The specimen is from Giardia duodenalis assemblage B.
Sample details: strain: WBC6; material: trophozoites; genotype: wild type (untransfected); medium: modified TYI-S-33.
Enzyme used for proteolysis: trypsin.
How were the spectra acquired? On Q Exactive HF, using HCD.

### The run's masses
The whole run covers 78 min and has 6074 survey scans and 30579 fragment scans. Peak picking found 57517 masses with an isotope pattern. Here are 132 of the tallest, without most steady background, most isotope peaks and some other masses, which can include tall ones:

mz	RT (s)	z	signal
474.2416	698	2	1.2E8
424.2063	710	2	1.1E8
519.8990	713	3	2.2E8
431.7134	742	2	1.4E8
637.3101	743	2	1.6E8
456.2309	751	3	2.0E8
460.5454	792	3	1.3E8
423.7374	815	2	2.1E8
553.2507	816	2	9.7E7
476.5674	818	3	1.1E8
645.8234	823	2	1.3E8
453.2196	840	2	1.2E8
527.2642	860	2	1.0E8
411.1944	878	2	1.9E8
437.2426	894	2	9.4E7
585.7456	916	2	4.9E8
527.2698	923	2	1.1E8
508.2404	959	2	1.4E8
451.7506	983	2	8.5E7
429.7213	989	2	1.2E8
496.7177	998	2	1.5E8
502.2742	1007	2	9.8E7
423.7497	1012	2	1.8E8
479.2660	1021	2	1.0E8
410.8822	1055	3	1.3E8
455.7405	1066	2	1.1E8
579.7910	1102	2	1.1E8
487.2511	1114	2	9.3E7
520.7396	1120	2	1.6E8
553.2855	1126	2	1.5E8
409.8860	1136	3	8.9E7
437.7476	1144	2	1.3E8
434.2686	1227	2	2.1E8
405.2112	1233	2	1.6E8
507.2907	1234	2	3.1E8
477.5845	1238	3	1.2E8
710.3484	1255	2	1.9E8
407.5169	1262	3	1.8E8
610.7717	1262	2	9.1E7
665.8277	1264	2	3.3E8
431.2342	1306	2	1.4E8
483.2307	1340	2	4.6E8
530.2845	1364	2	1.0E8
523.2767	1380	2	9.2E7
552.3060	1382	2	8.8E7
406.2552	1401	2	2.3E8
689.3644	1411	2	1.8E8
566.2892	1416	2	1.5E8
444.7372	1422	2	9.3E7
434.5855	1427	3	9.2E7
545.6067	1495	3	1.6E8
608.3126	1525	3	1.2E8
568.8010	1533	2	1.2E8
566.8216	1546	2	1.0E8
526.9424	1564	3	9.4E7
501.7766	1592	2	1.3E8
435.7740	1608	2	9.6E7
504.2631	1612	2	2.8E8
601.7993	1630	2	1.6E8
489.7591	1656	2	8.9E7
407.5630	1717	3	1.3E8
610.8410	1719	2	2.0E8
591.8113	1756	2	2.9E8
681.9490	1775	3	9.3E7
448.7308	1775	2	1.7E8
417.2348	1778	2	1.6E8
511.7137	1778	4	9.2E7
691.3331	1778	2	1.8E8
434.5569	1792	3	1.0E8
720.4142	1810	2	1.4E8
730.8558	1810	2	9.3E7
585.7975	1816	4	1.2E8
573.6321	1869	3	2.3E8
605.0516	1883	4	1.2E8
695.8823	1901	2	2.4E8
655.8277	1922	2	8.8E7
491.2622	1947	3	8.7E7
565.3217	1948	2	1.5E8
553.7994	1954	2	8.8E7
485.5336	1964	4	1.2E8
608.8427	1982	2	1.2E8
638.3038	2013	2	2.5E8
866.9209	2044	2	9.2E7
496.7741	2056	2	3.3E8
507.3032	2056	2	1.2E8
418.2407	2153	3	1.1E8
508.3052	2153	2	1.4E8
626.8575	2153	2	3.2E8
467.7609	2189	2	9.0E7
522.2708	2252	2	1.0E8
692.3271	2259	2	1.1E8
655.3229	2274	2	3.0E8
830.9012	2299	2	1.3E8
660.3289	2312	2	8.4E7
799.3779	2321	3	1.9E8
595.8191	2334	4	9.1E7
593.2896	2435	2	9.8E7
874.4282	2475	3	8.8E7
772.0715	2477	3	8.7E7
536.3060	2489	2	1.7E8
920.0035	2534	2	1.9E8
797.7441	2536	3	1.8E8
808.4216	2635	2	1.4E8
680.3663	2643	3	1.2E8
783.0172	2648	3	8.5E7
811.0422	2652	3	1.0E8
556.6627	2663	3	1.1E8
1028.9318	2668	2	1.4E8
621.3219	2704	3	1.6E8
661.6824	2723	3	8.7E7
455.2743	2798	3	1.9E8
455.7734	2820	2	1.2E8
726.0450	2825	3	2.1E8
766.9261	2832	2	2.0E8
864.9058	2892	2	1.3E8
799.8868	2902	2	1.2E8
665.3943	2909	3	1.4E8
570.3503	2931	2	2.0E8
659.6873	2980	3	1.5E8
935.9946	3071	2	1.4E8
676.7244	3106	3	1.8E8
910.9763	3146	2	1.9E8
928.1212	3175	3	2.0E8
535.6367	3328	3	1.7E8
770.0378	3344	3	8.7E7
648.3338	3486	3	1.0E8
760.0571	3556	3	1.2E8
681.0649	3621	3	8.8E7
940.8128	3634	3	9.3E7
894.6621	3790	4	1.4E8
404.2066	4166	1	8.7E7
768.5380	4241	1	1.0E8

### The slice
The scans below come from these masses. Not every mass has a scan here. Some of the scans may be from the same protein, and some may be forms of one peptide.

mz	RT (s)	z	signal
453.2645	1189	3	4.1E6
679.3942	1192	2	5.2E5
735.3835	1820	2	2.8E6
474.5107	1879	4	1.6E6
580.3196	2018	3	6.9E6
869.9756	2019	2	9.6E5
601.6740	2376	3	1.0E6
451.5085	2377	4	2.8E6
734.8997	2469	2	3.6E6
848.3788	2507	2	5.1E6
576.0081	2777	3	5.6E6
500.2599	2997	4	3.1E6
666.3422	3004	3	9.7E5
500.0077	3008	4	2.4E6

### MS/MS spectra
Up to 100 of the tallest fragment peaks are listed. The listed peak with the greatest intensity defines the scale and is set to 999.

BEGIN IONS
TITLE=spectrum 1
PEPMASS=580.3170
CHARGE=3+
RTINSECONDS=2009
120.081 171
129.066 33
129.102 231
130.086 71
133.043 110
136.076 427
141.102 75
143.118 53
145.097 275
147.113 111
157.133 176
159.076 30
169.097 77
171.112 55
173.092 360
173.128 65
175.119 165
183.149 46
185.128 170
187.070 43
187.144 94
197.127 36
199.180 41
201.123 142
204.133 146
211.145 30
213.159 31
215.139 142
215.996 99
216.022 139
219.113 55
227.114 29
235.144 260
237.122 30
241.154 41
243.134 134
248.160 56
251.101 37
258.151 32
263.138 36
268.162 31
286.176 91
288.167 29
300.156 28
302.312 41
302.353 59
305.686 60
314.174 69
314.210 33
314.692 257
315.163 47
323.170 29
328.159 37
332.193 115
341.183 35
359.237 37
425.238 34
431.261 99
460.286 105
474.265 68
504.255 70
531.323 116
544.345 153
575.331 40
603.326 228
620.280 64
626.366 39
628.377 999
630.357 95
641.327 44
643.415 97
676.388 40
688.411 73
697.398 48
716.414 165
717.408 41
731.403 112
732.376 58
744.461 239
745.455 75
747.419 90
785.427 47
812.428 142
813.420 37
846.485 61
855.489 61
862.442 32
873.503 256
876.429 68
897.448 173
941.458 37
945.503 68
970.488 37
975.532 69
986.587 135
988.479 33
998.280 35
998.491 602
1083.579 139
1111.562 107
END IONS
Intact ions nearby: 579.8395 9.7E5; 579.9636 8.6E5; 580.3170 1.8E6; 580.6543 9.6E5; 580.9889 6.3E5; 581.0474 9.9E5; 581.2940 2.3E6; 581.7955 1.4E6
Top candidate: IRLENADEGIPATAIR, high
Marked peaks:
- y1, 175.119
- internal-TAI, 286.176
- internal-EGI, 300.156
- y6-18^2, 305.686
- y6^2, 314.692
- internal-PATA, 341.183
- y3, 359.237
- y4, 460.286
- y5, 531.323
- b5, 626.366
- y6, 628.377
- b6, 697.398
- b7, 812.428
- b8, 941.458
- a9, 970.488
- b9, 998.491
- a10, 1083.579
- b10, 1111.562

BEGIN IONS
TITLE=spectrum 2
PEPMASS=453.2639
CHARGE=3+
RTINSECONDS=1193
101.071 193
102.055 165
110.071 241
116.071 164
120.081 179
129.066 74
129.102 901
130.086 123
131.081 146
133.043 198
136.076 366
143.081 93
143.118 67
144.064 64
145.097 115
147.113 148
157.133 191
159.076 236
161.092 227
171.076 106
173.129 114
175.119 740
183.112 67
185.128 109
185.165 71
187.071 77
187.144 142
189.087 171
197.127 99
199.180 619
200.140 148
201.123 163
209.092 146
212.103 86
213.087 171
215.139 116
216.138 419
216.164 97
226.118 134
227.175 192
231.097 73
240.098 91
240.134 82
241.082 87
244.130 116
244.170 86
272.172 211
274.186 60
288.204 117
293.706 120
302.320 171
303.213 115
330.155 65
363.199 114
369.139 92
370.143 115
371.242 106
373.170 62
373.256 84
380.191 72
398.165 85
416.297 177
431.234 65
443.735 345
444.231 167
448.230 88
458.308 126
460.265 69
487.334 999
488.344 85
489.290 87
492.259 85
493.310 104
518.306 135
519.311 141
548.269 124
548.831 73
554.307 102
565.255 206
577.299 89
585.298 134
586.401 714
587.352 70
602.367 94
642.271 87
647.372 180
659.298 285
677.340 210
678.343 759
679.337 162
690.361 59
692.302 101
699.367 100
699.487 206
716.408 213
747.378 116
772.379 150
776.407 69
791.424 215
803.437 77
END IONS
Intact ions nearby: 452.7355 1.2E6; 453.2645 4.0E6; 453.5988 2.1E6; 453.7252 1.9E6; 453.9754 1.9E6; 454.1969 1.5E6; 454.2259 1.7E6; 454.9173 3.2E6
Top candidate: DKETGQIVALKR, high
Marked peaks:
- Q immonium, 101.071
- E immonium, 102.055
- y1, 175.119
- y3-17^2, 200.140
- b2-18, 226.118
- b2, 244.130
- y4^2, 244.170
- y5^2, 293.706
- y2, 303.213
- b6^2, 330.155
- b3, 373.170
- y3, 416.297
- y4, 487.334
- y9^2, 493.310
- y10-18^2, 548.831
- y5, 586.401
- b6-17, 642.271
- b6, 659.298
- y6, 699.487
- b7, 772.379

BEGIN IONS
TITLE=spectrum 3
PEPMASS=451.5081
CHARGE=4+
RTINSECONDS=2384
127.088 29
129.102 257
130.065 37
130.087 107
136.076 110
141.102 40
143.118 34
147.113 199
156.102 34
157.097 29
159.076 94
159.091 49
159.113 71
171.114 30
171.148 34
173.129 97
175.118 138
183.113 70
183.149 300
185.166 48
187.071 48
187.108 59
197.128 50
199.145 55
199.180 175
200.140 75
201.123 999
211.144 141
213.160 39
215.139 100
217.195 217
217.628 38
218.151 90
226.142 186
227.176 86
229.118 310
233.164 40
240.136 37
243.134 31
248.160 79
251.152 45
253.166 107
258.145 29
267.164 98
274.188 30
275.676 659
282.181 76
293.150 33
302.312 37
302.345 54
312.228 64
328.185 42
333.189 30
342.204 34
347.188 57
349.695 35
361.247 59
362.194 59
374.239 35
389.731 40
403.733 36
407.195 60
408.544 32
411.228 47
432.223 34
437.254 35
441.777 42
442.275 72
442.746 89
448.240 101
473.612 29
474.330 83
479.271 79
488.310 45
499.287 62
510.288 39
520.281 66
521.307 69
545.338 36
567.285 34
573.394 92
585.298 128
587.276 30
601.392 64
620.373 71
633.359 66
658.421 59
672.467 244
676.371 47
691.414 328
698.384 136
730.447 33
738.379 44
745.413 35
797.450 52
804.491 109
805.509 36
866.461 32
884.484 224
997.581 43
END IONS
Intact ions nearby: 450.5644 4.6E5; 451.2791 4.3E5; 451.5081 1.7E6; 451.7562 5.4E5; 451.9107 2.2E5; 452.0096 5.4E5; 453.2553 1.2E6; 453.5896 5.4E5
Top candidate: HKNVVDLLSVIHTEAK, high
Marked peaks:
- y1-18, 129.102
- y1-17, 130.087
- y1, 147.113
- y2-18, 200.140
- y2-17, 201.123
- y2, 218.151
- b4^2, 240.136
- y5^2, 293.150
- internal-VDL, 328.185
- y9^3, 333.189
- internal-DLL, 342.204
- y3, 347.188
- y6^2, 349.695
- b3-18, 362.194
- b7^2, 403.733
- internal-SVIH, 437.254
- y8^2, 442.746
- y4, 448.240
- b4, 479.271
- y9^2, 499.287
- y5-18, 567.285
- y5, 585.298
- y6, 698.384
- y7, 797.450
- y8, 884.484
Apparently also in the isolation window: PLAVFNIK (2+), giving b2 211.144, b3 282.181, y3 374.239, y4 521.307, y5 620.373, y6 691.414, y7 804.491

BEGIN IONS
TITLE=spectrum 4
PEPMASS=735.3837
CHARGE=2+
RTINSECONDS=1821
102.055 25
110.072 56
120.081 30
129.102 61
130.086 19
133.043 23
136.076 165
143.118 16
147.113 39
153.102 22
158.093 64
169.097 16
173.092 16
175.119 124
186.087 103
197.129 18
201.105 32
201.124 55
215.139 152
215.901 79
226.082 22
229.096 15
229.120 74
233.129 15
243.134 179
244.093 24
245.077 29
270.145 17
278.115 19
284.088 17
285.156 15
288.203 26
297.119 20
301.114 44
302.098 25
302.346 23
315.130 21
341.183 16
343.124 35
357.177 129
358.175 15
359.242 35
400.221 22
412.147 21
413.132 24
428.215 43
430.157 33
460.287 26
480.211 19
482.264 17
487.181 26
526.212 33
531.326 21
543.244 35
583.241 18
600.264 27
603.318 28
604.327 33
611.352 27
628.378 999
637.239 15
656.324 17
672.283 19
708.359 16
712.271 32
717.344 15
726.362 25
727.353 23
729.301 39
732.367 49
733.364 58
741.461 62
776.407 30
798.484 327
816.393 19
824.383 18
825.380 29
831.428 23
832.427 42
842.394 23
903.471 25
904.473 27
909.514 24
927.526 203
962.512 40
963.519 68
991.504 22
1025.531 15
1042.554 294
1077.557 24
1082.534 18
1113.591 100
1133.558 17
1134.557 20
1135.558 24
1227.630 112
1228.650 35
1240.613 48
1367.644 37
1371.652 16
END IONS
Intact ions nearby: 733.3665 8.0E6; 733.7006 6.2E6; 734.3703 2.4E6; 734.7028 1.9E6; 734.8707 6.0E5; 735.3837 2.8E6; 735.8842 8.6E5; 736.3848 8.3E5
Against scan 1, the neutral mass is about 269.18 Da lighter. Shared peaks include scan 1's y1, y3, y4, y5 and y6. Moved by the same mass: that scan's b6 to 428.215 (b4 here), b7 to 543.244 (b5 here), b8 to 672.283 (b6 here), b9 to 729.301 (b7 here), b10 to 842.394 (b8 here).
Top candidate: LENADEGIPATAIR, high
Marked peaks:
- E immonium, 102.055
- y1-17, 158.093
- internal-PA, 169.097
- internal-AT, 173.092
- y1, 175.119
- internal-NA, 186.087
- a2, 215.139
- internal-EN-18, 226.082
- b2, 243.134
- internal-EN, 244.093
- internal-DE, 245.077
- internal-PAT, 270.145
- internal-DEG-18, 284.088
- y2, 288.203
- internal-ENA-18, 297.119
- internal-NAD, 301.114
- internal-DEG, 302.098
- internal-ENA, 315.130
- internal-PATA, 341.183
- b3, 357.177
- y3, 359.242
- a4, 400.221
- b4, 428.215
- internal-ENAD, 430.157
- y4, 460.287
- b5-17, 526.212
- y5, 531.326
- b5, 543.244
- y6-17, 611.352
- y6, 628.378
- b6, 672.283
- b7, 729.301
- y7, 741.461
- y8, 798.484
- b8-18, 824.383
- b8, 842.394
- y9-18, 909.514
- y9, 927.526
- y10-17, 1025.531
- y10, 1042.554
- y11, 1113.591
- y12, 1227.630

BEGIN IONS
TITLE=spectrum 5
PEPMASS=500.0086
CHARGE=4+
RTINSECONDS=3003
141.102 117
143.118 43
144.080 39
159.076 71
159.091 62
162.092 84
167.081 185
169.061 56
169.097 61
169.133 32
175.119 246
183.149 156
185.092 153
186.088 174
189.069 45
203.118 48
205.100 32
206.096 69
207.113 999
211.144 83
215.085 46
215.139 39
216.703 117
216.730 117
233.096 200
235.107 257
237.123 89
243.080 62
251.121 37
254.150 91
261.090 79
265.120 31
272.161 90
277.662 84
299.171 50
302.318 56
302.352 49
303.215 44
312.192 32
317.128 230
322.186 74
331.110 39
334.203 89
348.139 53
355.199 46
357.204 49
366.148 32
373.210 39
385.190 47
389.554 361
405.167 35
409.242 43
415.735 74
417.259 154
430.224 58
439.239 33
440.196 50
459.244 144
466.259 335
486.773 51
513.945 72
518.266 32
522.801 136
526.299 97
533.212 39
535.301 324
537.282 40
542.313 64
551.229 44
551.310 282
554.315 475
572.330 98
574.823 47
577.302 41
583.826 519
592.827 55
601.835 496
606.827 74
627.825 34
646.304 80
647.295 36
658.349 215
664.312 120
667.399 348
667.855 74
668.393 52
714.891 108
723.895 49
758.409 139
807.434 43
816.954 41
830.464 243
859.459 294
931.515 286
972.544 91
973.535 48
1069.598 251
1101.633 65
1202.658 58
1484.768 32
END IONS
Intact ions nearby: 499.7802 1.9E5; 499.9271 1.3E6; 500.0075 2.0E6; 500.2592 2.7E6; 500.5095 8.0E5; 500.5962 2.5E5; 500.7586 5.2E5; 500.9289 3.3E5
Top candidate: SFMGQLMTGLTYIHNKR, high
Marked peaks:
- internal-TG, 159.076
- y1, 175.119
- internal-GQ, 186.088
- internal-MG, 189.069
- internal-MT-28, 205.100
- a2, 207.113
- internal-MT-18, 215.085
- internal-LT, 215.139
- internal-MT, 233.096
- b2, 235.107
- internal-TY-28, 237.123
- internal-TGL-18, 254.150
- internal-TY, 265.120
- internal-TGL, 272.161
- y4^2, 277.662
- internal-GQL, 299.171
- y2, 303.215
- internal-MGQ, 317.128
- y5^2, 334.203
- b3-18, 348.139
- b3, 366.148
- internal-TGLT, 373.210
- y6^2, 415.735
- y3, 417.259
- y7^2, 466.259
- y8^2, 522.801
- b5-18, 533.212
- y9-18^2, 542.313
- b5, 551.229
- y9^2, 551.310
- y4, 554.315
- y10-18^2, 592.827
- y10^2, 601.835
- b6-18, 646.304
- y11-18^2, 658.349
- b6, 664.312
- y5, 667.399
- y12-18^2, 714.891
- y12^2, 723.895
- y14-18^2, 807.434
- y6, 830.464
- y7, 931.515
- y10, 1202.658
Apparently also in the isolation window: EMAPPLTWIHFR (3+), giving b2 261.090, y2 322.186, y3 459.244, y4 572.330, y5 758.409, y6 859.459, y7 972.544, y8 1069.598

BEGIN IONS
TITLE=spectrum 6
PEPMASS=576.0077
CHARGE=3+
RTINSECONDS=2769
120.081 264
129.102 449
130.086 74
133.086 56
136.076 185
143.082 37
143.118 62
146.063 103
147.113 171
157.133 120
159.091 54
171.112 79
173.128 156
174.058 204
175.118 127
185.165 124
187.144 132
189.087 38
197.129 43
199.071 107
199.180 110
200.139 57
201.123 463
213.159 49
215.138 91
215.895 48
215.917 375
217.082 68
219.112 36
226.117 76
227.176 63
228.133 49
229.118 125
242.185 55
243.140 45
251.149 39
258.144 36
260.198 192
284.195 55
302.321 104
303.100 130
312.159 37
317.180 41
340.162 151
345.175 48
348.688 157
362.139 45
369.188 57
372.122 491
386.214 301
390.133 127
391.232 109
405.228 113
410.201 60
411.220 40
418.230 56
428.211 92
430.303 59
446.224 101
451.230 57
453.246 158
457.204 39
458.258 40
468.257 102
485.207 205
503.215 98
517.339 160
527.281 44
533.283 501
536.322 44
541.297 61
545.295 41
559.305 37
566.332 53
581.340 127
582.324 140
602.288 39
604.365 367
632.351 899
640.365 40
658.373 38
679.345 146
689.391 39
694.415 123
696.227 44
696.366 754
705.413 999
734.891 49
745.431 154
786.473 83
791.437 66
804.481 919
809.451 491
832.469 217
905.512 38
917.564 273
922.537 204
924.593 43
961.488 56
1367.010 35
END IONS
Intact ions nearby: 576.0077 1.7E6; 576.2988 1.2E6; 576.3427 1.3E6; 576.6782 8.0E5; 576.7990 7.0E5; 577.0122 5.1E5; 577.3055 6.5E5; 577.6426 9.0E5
Top candidate: DLKPQNLLVTSSGLLK, high
Marked peaks:
- y1-18, 129.102
- y1-17, 130.086
- internal-GL-28, 143.118
- y1, 147.113
- internal-GL, 171.112
- internal-LV-28, 185.165
- y3^2, 187.144
- internal-TS, 189.087
- internal-LL-28, 199.180
- internal-NL-28, 200.139
- a2, 201.123
- internal-LV, 213.159
- internal-PQ, 226.117
- internal-LL, 227.176
- internal-NL, 228.133
- b2, 229.118
- y2-18, 242.185
- internal-SGL, 258.144
- y2, 260.198
- internal-GLL, 284.195
- internal-PQN, 340.162
- internal-SSGL, 345.175
- b6^2, 348.688
- b7^2, 405.228
- y4, 430.303
- internal-PQNL, 453.246
- internal-KPQN, 468.257
- y5, 517.339
- internal-PQNLL, 566.332
- b5, 582.324
- y6, 604.365
- b6-17, 679.345
- b6, 696.366
- y7, 705.413
- y8-18, 786.473
- b7-18, 791.437
- y8, 804.481
- b7, 809.451
- b8-17, 905.512
- y9, 917.564
- b8, 922.537

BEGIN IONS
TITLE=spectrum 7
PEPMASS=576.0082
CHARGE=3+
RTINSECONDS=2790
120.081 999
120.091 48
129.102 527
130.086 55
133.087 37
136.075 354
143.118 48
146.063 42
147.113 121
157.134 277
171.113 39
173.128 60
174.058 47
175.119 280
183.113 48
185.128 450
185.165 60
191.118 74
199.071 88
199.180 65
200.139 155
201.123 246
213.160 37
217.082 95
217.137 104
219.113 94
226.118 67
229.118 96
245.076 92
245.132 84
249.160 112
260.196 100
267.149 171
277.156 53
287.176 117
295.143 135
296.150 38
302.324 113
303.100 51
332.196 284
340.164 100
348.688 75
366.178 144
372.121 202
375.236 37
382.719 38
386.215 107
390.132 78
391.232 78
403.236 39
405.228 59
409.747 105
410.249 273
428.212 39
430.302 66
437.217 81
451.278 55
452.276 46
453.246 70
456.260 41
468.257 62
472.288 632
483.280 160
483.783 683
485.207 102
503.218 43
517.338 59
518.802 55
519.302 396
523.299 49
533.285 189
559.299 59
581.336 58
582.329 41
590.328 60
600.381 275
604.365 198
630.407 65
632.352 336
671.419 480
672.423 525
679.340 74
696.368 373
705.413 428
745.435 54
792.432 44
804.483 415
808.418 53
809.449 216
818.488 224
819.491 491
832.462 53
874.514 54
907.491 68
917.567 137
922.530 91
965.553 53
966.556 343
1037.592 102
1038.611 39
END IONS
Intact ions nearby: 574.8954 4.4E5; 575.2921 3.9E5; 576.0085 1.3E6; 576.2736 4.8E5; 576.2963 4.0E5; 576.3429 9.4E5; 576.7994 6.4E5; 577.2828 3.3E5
Same precursor as scan 6 and at about the same time. Shared peaks include scan 6's y1, y2, y4, y5, y6, y7, y8 and y9.
Top candidate: DLKPQNLLVTSSGLLK, high
Marked peaks:
- y1-18, 129.102
- y1-17, 130.086
- y1, 147.113
- a2, 201.123
- b2, 229.118
- y2, 260.196
- b6^2, 348.688
- b7^2, 405.228
- y4, 430.302
- y5, 517.338
- b5, 582.329
- y6, 604.365
- b6-17, 679.340
- b6, 696.368
- y7, 705.413
- b7-17, 792.432
- y8, 804.483
- b7, 809.449
- y9, 917.567
- b8, 922.530

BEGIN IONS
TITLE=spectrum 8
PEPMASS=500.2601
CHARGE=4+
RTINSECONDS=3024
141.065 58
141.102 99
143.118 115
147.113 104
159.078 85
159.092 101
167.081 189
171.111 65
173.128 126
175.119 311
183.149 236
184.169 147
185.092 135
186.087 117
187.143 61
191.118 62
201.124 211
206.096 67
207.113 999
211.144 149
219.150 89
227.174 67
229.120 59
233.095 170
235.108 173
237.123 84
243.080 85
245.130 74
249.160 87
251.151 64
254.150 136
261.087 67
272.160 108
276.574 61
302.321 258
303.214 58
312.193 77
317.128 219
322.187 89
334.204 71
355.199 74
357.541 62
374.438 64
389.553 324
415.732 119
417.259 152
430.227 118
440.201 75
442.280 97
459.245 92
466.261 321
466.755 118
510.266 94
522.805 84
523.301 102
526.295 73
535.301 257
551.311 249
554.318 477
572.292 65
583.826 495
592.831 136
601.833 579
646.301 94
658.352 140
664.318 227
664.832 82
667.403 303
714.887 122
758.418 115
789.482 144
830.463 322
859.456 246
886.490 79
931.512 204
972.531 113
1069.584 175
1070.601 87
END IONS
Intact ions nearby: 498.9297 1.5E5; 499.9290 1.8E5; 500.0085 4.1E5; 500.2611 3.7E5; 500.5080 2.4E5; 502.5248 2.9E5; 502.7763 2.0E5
Top candidate: SFMGQLMTGLTYIHNKR picked at isotope +1, high
Marked peaks:
- internal-TG-18, 141.065
- internal-GL-28, 143.118
- internal-TG, 159.078
- internal-GL, 171.111
- y1, 175.119
- internal-GQ, 186.087
- a2, 207.113
- internal-MT, 233.095
- b2, 235.108
- internal-LM, 245.130
- internal-IH, 251.151
- internal-TGL-18, 254.150
- internal-TGL, 272.160
- y2, 303.214
- internal-MGQ, 317.128
- y5^2, 334.204
- y6^2, 415.732
- y3, 417.259
- y7^2, 466.261
- y8^2, 522.805
- y9^2, 551.311
- y4, 554.318
- y10-18^2, 592.831
- y10^2, 601.833
- b6-18, 646.301
- y11-18^2, 658.352
- b6, 664.318
- y5, 667.403
- y12-18^2, 714.887
- y6, 830.463
- y7, 931.512

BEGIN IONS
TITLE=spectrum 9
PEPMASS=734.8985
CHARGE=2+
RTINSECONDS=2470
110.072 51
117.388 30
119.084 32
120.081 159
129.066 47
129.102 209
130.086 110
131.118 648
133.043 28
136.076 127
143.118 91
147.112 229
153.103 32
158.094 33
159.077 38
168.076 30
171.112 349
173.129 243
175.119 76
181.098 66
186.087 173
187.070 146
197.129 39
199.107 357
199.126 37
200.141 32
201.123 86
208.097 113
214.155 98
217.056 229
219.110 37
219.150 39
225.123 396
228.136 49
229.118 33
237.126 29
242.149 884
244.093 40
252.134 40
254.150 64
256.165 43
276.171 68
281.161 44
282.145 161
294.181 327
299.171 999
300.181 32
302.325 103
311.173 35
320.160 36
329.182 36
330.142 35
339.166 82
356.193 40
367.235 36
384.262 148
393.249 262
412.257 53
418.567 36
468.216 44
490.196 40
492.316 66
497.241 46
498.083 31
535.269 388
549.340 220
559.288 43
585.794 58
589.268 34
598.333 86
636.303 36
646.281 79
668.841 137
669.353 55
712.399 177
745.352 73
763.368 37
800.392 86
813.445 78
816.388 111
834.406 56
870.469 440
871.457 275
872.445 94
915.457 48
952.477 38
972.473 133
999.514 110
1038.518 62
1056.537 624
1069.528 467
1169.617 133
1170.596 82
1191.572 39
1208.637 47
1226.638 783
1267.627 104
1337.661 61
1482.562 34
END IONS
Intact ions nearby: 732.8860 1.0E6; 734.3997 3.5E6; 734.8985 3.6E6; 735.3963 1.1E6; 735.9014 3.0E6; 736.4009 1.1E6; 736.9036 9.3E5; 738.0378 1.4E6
Top candidate: IQGLGEGTYGVVFK picked at isotope +1, high
Marked peaks:
- F immonium, 120.081
- y1-18, 129.102
- y1-17, 130.086
- Y immonium, 136.076
- internal-GL-28, 143.118
- y1, 147.112
- internal-QG-28, 158.094
- internal-GT, 159.077
- internal-GL, 171.112
- internal-QG, 186.087
- internal-GE, 187.070
- a2, 214.155
- b2-17, 225.123
- b2, 242.149
- internal-GEG, 244.093
- internal-GVV, 256.165
- y2-18, 276.171
- b3-18, 281.161
- b3-17, 282.145
- y2, 294.181
- b3, 299.171
- internal-YGV, 320.160
- internal-QGLG, 356.193
- a4, 384.262
- y3, 393.249
- b4, 412.257
- y4, 492.316
- y5, 549.340
- y13-18^2, 668.841
- y6, 712.399
- y7, 813.445
- y8, 870.469
- y9, 999.514
- y10-18, 1038.518
- y10, 1056.537
- y11, 1169.617
- y12-18, 1208.637
- y12, 1226.638
- y13-17, 1337.661

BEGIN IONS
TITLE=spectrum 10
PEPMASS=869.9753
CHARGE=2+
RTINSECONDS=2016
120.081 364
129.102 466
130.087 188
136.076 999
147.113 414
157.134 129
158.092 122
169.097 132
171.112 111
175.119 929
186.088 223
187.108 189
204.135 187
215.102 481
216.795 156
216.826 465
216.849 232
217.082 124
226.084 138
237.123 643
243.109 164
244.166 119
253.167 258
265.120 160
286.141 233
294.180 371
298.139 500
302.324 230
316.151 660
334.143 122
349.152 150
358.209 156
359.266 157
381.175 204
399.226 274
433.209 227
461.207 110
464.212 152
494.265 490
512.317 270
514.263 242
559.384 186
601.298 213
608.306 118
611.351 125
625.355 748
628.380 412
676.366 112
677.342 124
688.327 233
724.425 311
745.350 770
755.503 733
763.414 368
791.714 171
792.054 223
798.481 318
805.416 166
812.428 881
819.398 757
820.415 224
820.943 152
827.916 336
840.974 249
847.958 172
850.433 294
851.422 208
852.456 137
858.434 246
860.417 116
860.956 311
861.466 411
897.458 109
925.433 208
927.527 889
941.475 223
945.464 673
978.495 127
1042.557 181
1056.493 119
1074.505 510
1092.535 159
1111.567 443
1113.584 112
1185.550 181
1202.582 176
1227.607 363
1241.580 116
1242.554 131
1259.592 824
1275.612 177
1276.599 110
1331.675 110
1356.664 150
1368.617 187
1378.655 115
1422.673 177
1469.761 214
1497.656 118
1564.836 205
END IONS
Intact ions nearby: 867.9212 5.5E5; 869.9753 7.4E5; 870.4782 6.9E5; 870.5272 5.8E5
The same neutral mass as scan 1, in a different charge state and at about the same time. Recurring here: that scan's b7, b8, b10, y1 and y6.
Top candidate: IRLENADEGIPATAIR, high
Marked peaks:
- y1-17, 158.092
- y1, 175.119
- b2-17, 253.167
- b4, 512.317
- y6-17, 611.351
- y6, 628.380
- y7-17, 724.425
- y8, 798.481
- b7, 812.428
- precursor-18^2, 860.956
- precursor-17^2, 861.466
- y9, 927.527
- b8, 941.475
- y10, 1042.557
- b10, 1111.567
- y11, 1113.584
- y13, 1356.664
- y14, 1469.761
- b15, 1564.836

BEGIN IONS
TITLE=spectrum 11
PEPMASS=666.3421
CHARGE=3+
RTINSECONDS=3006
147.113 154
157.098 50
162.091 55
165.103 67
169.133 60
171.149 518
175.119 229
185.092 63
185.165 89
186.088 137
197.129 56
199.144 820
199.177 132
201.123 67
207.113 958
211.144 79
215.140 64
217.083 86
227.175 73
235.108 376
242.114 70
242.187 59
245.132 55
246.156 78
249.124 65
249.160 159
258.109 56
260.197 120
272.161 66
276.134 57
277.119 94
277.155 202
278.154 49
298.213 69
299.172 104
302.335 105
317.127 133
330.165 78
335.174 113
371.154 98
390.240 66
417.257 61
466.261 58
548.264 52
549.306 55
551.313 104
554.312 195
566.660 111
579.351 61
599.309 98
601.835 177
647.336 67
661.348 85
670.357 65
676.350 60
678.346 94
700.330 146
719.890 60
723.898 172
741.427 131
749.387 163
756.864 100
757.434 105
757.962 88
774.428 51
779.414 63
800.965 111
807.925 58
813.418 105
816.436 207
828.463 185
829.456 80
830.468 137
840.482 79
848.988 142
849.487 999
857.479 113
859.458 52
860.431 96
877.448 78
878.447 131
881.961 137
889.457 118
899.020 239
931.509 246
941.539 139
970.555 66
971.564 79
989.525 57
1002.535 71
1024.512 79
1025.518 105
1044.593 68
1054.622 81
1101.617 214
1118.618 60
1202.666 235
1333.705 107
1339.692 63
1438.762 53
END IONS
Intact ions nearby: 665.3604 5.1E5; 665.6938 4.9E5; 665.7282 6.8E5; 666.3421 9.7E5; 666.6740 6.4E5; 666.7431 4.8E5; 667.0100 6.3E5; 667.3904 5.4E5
Same neutral mass as scan 5, at another charge and at about the same time. Recurring here: scan 5's y4, y6, y7, y7^2, y9^2, y10, y10^2 and y12^2.
Top candidate: SFMGQLMTGLTYIHNKR, high
Marked peaks:
- y1, 175.119
- a2, 207.113
- b2, 235.108
- internal-TGL, 272.161
- internal-GQL, 299.172
- internal-MGQ, 317.127
- y3, 417.257
- y7^2, 466.261
- y9^2, 551.313
- y4, 554.312
- y10^2, 601.835
- y12^2, 723.898
- y13-17^2, 779.414
- y14-17^2, 807.925
- y14^2, 816.436
- y6, 830.468
- y15^2, 881.961
- y7, 931.509
- y8, 1044.593
- y9, 1101.617
- y10, 1202.666
- y11, 1333.705
Apparently also in the isolation window: FELKEPIIFQAETIGMK (3+), giving y1 147.113, b2 277.119, y2 278.154, y3 335.174, y5 549.306, b5 647.336, y6 678.346, y7 749.387, b7 857.479, y8 877.448, b8 970.555, y9 1024.512

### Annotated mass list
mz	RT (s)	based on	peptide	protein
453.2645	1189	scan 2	DKETGQIVALKR	cyclin-dependent kinase (A0A132NX73)
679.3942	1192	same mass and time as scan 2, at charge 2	DKETGQIVALKR	cyclin-dependent kinase (A0A132NX73)
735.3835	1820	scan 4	LENADEGIPATAIR	cyclin-dependent kinase (A0A132NX73)
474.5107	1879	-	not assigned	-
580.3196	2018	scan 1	IRLENADEGIPATAIR	cyclin-dependent kinase (A0A132NX73)
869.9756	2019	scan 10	IRLENADEGIPATAIR	cyclin-dependent kinase (A0A132NX73)
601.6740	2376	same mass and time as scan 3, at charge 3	HKNVVDLLSVIHTEAK	cyclin-dependent kinase (A0A132NX73)
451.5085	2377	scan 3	HKNVVDLLSVIHTEAK	cyclin-dependent kinase (A0A132NX73)
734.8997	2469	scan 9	IQGLGEGTYGVVFK picked at isotope +1	cyclin-dependent kinase (A0A132NX73)
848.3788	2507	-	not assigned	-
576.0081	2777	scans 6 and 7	DLKPQNLLVTSSGLLK	cyclin-dependent kinase (A0A132NX73)
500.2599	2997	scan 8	SFMGQLMTGLTYIHNKR picked at isotope +1	cyclin-dependent kinase (A0A132NX73)
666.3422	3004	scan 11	SFMGQLMTGLTYIHNKR	cyclin-dependent kinase (A0A132NX73)
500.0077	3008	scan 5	SFMGQLMTGLTYIHNKR	cyclin-dependent kinase (A0A132NX73)

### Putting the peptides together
- Scans 1, 2, 3, 4, 5, 6, 7, 8, 9, 10 and 11: 7 peptides of cyclin-dependent kinase (QR46_1334, A0A132NX73). These scans cover residues 14-27, 30-57, 67-82, 112-128 and 133-148 of its 294 residues.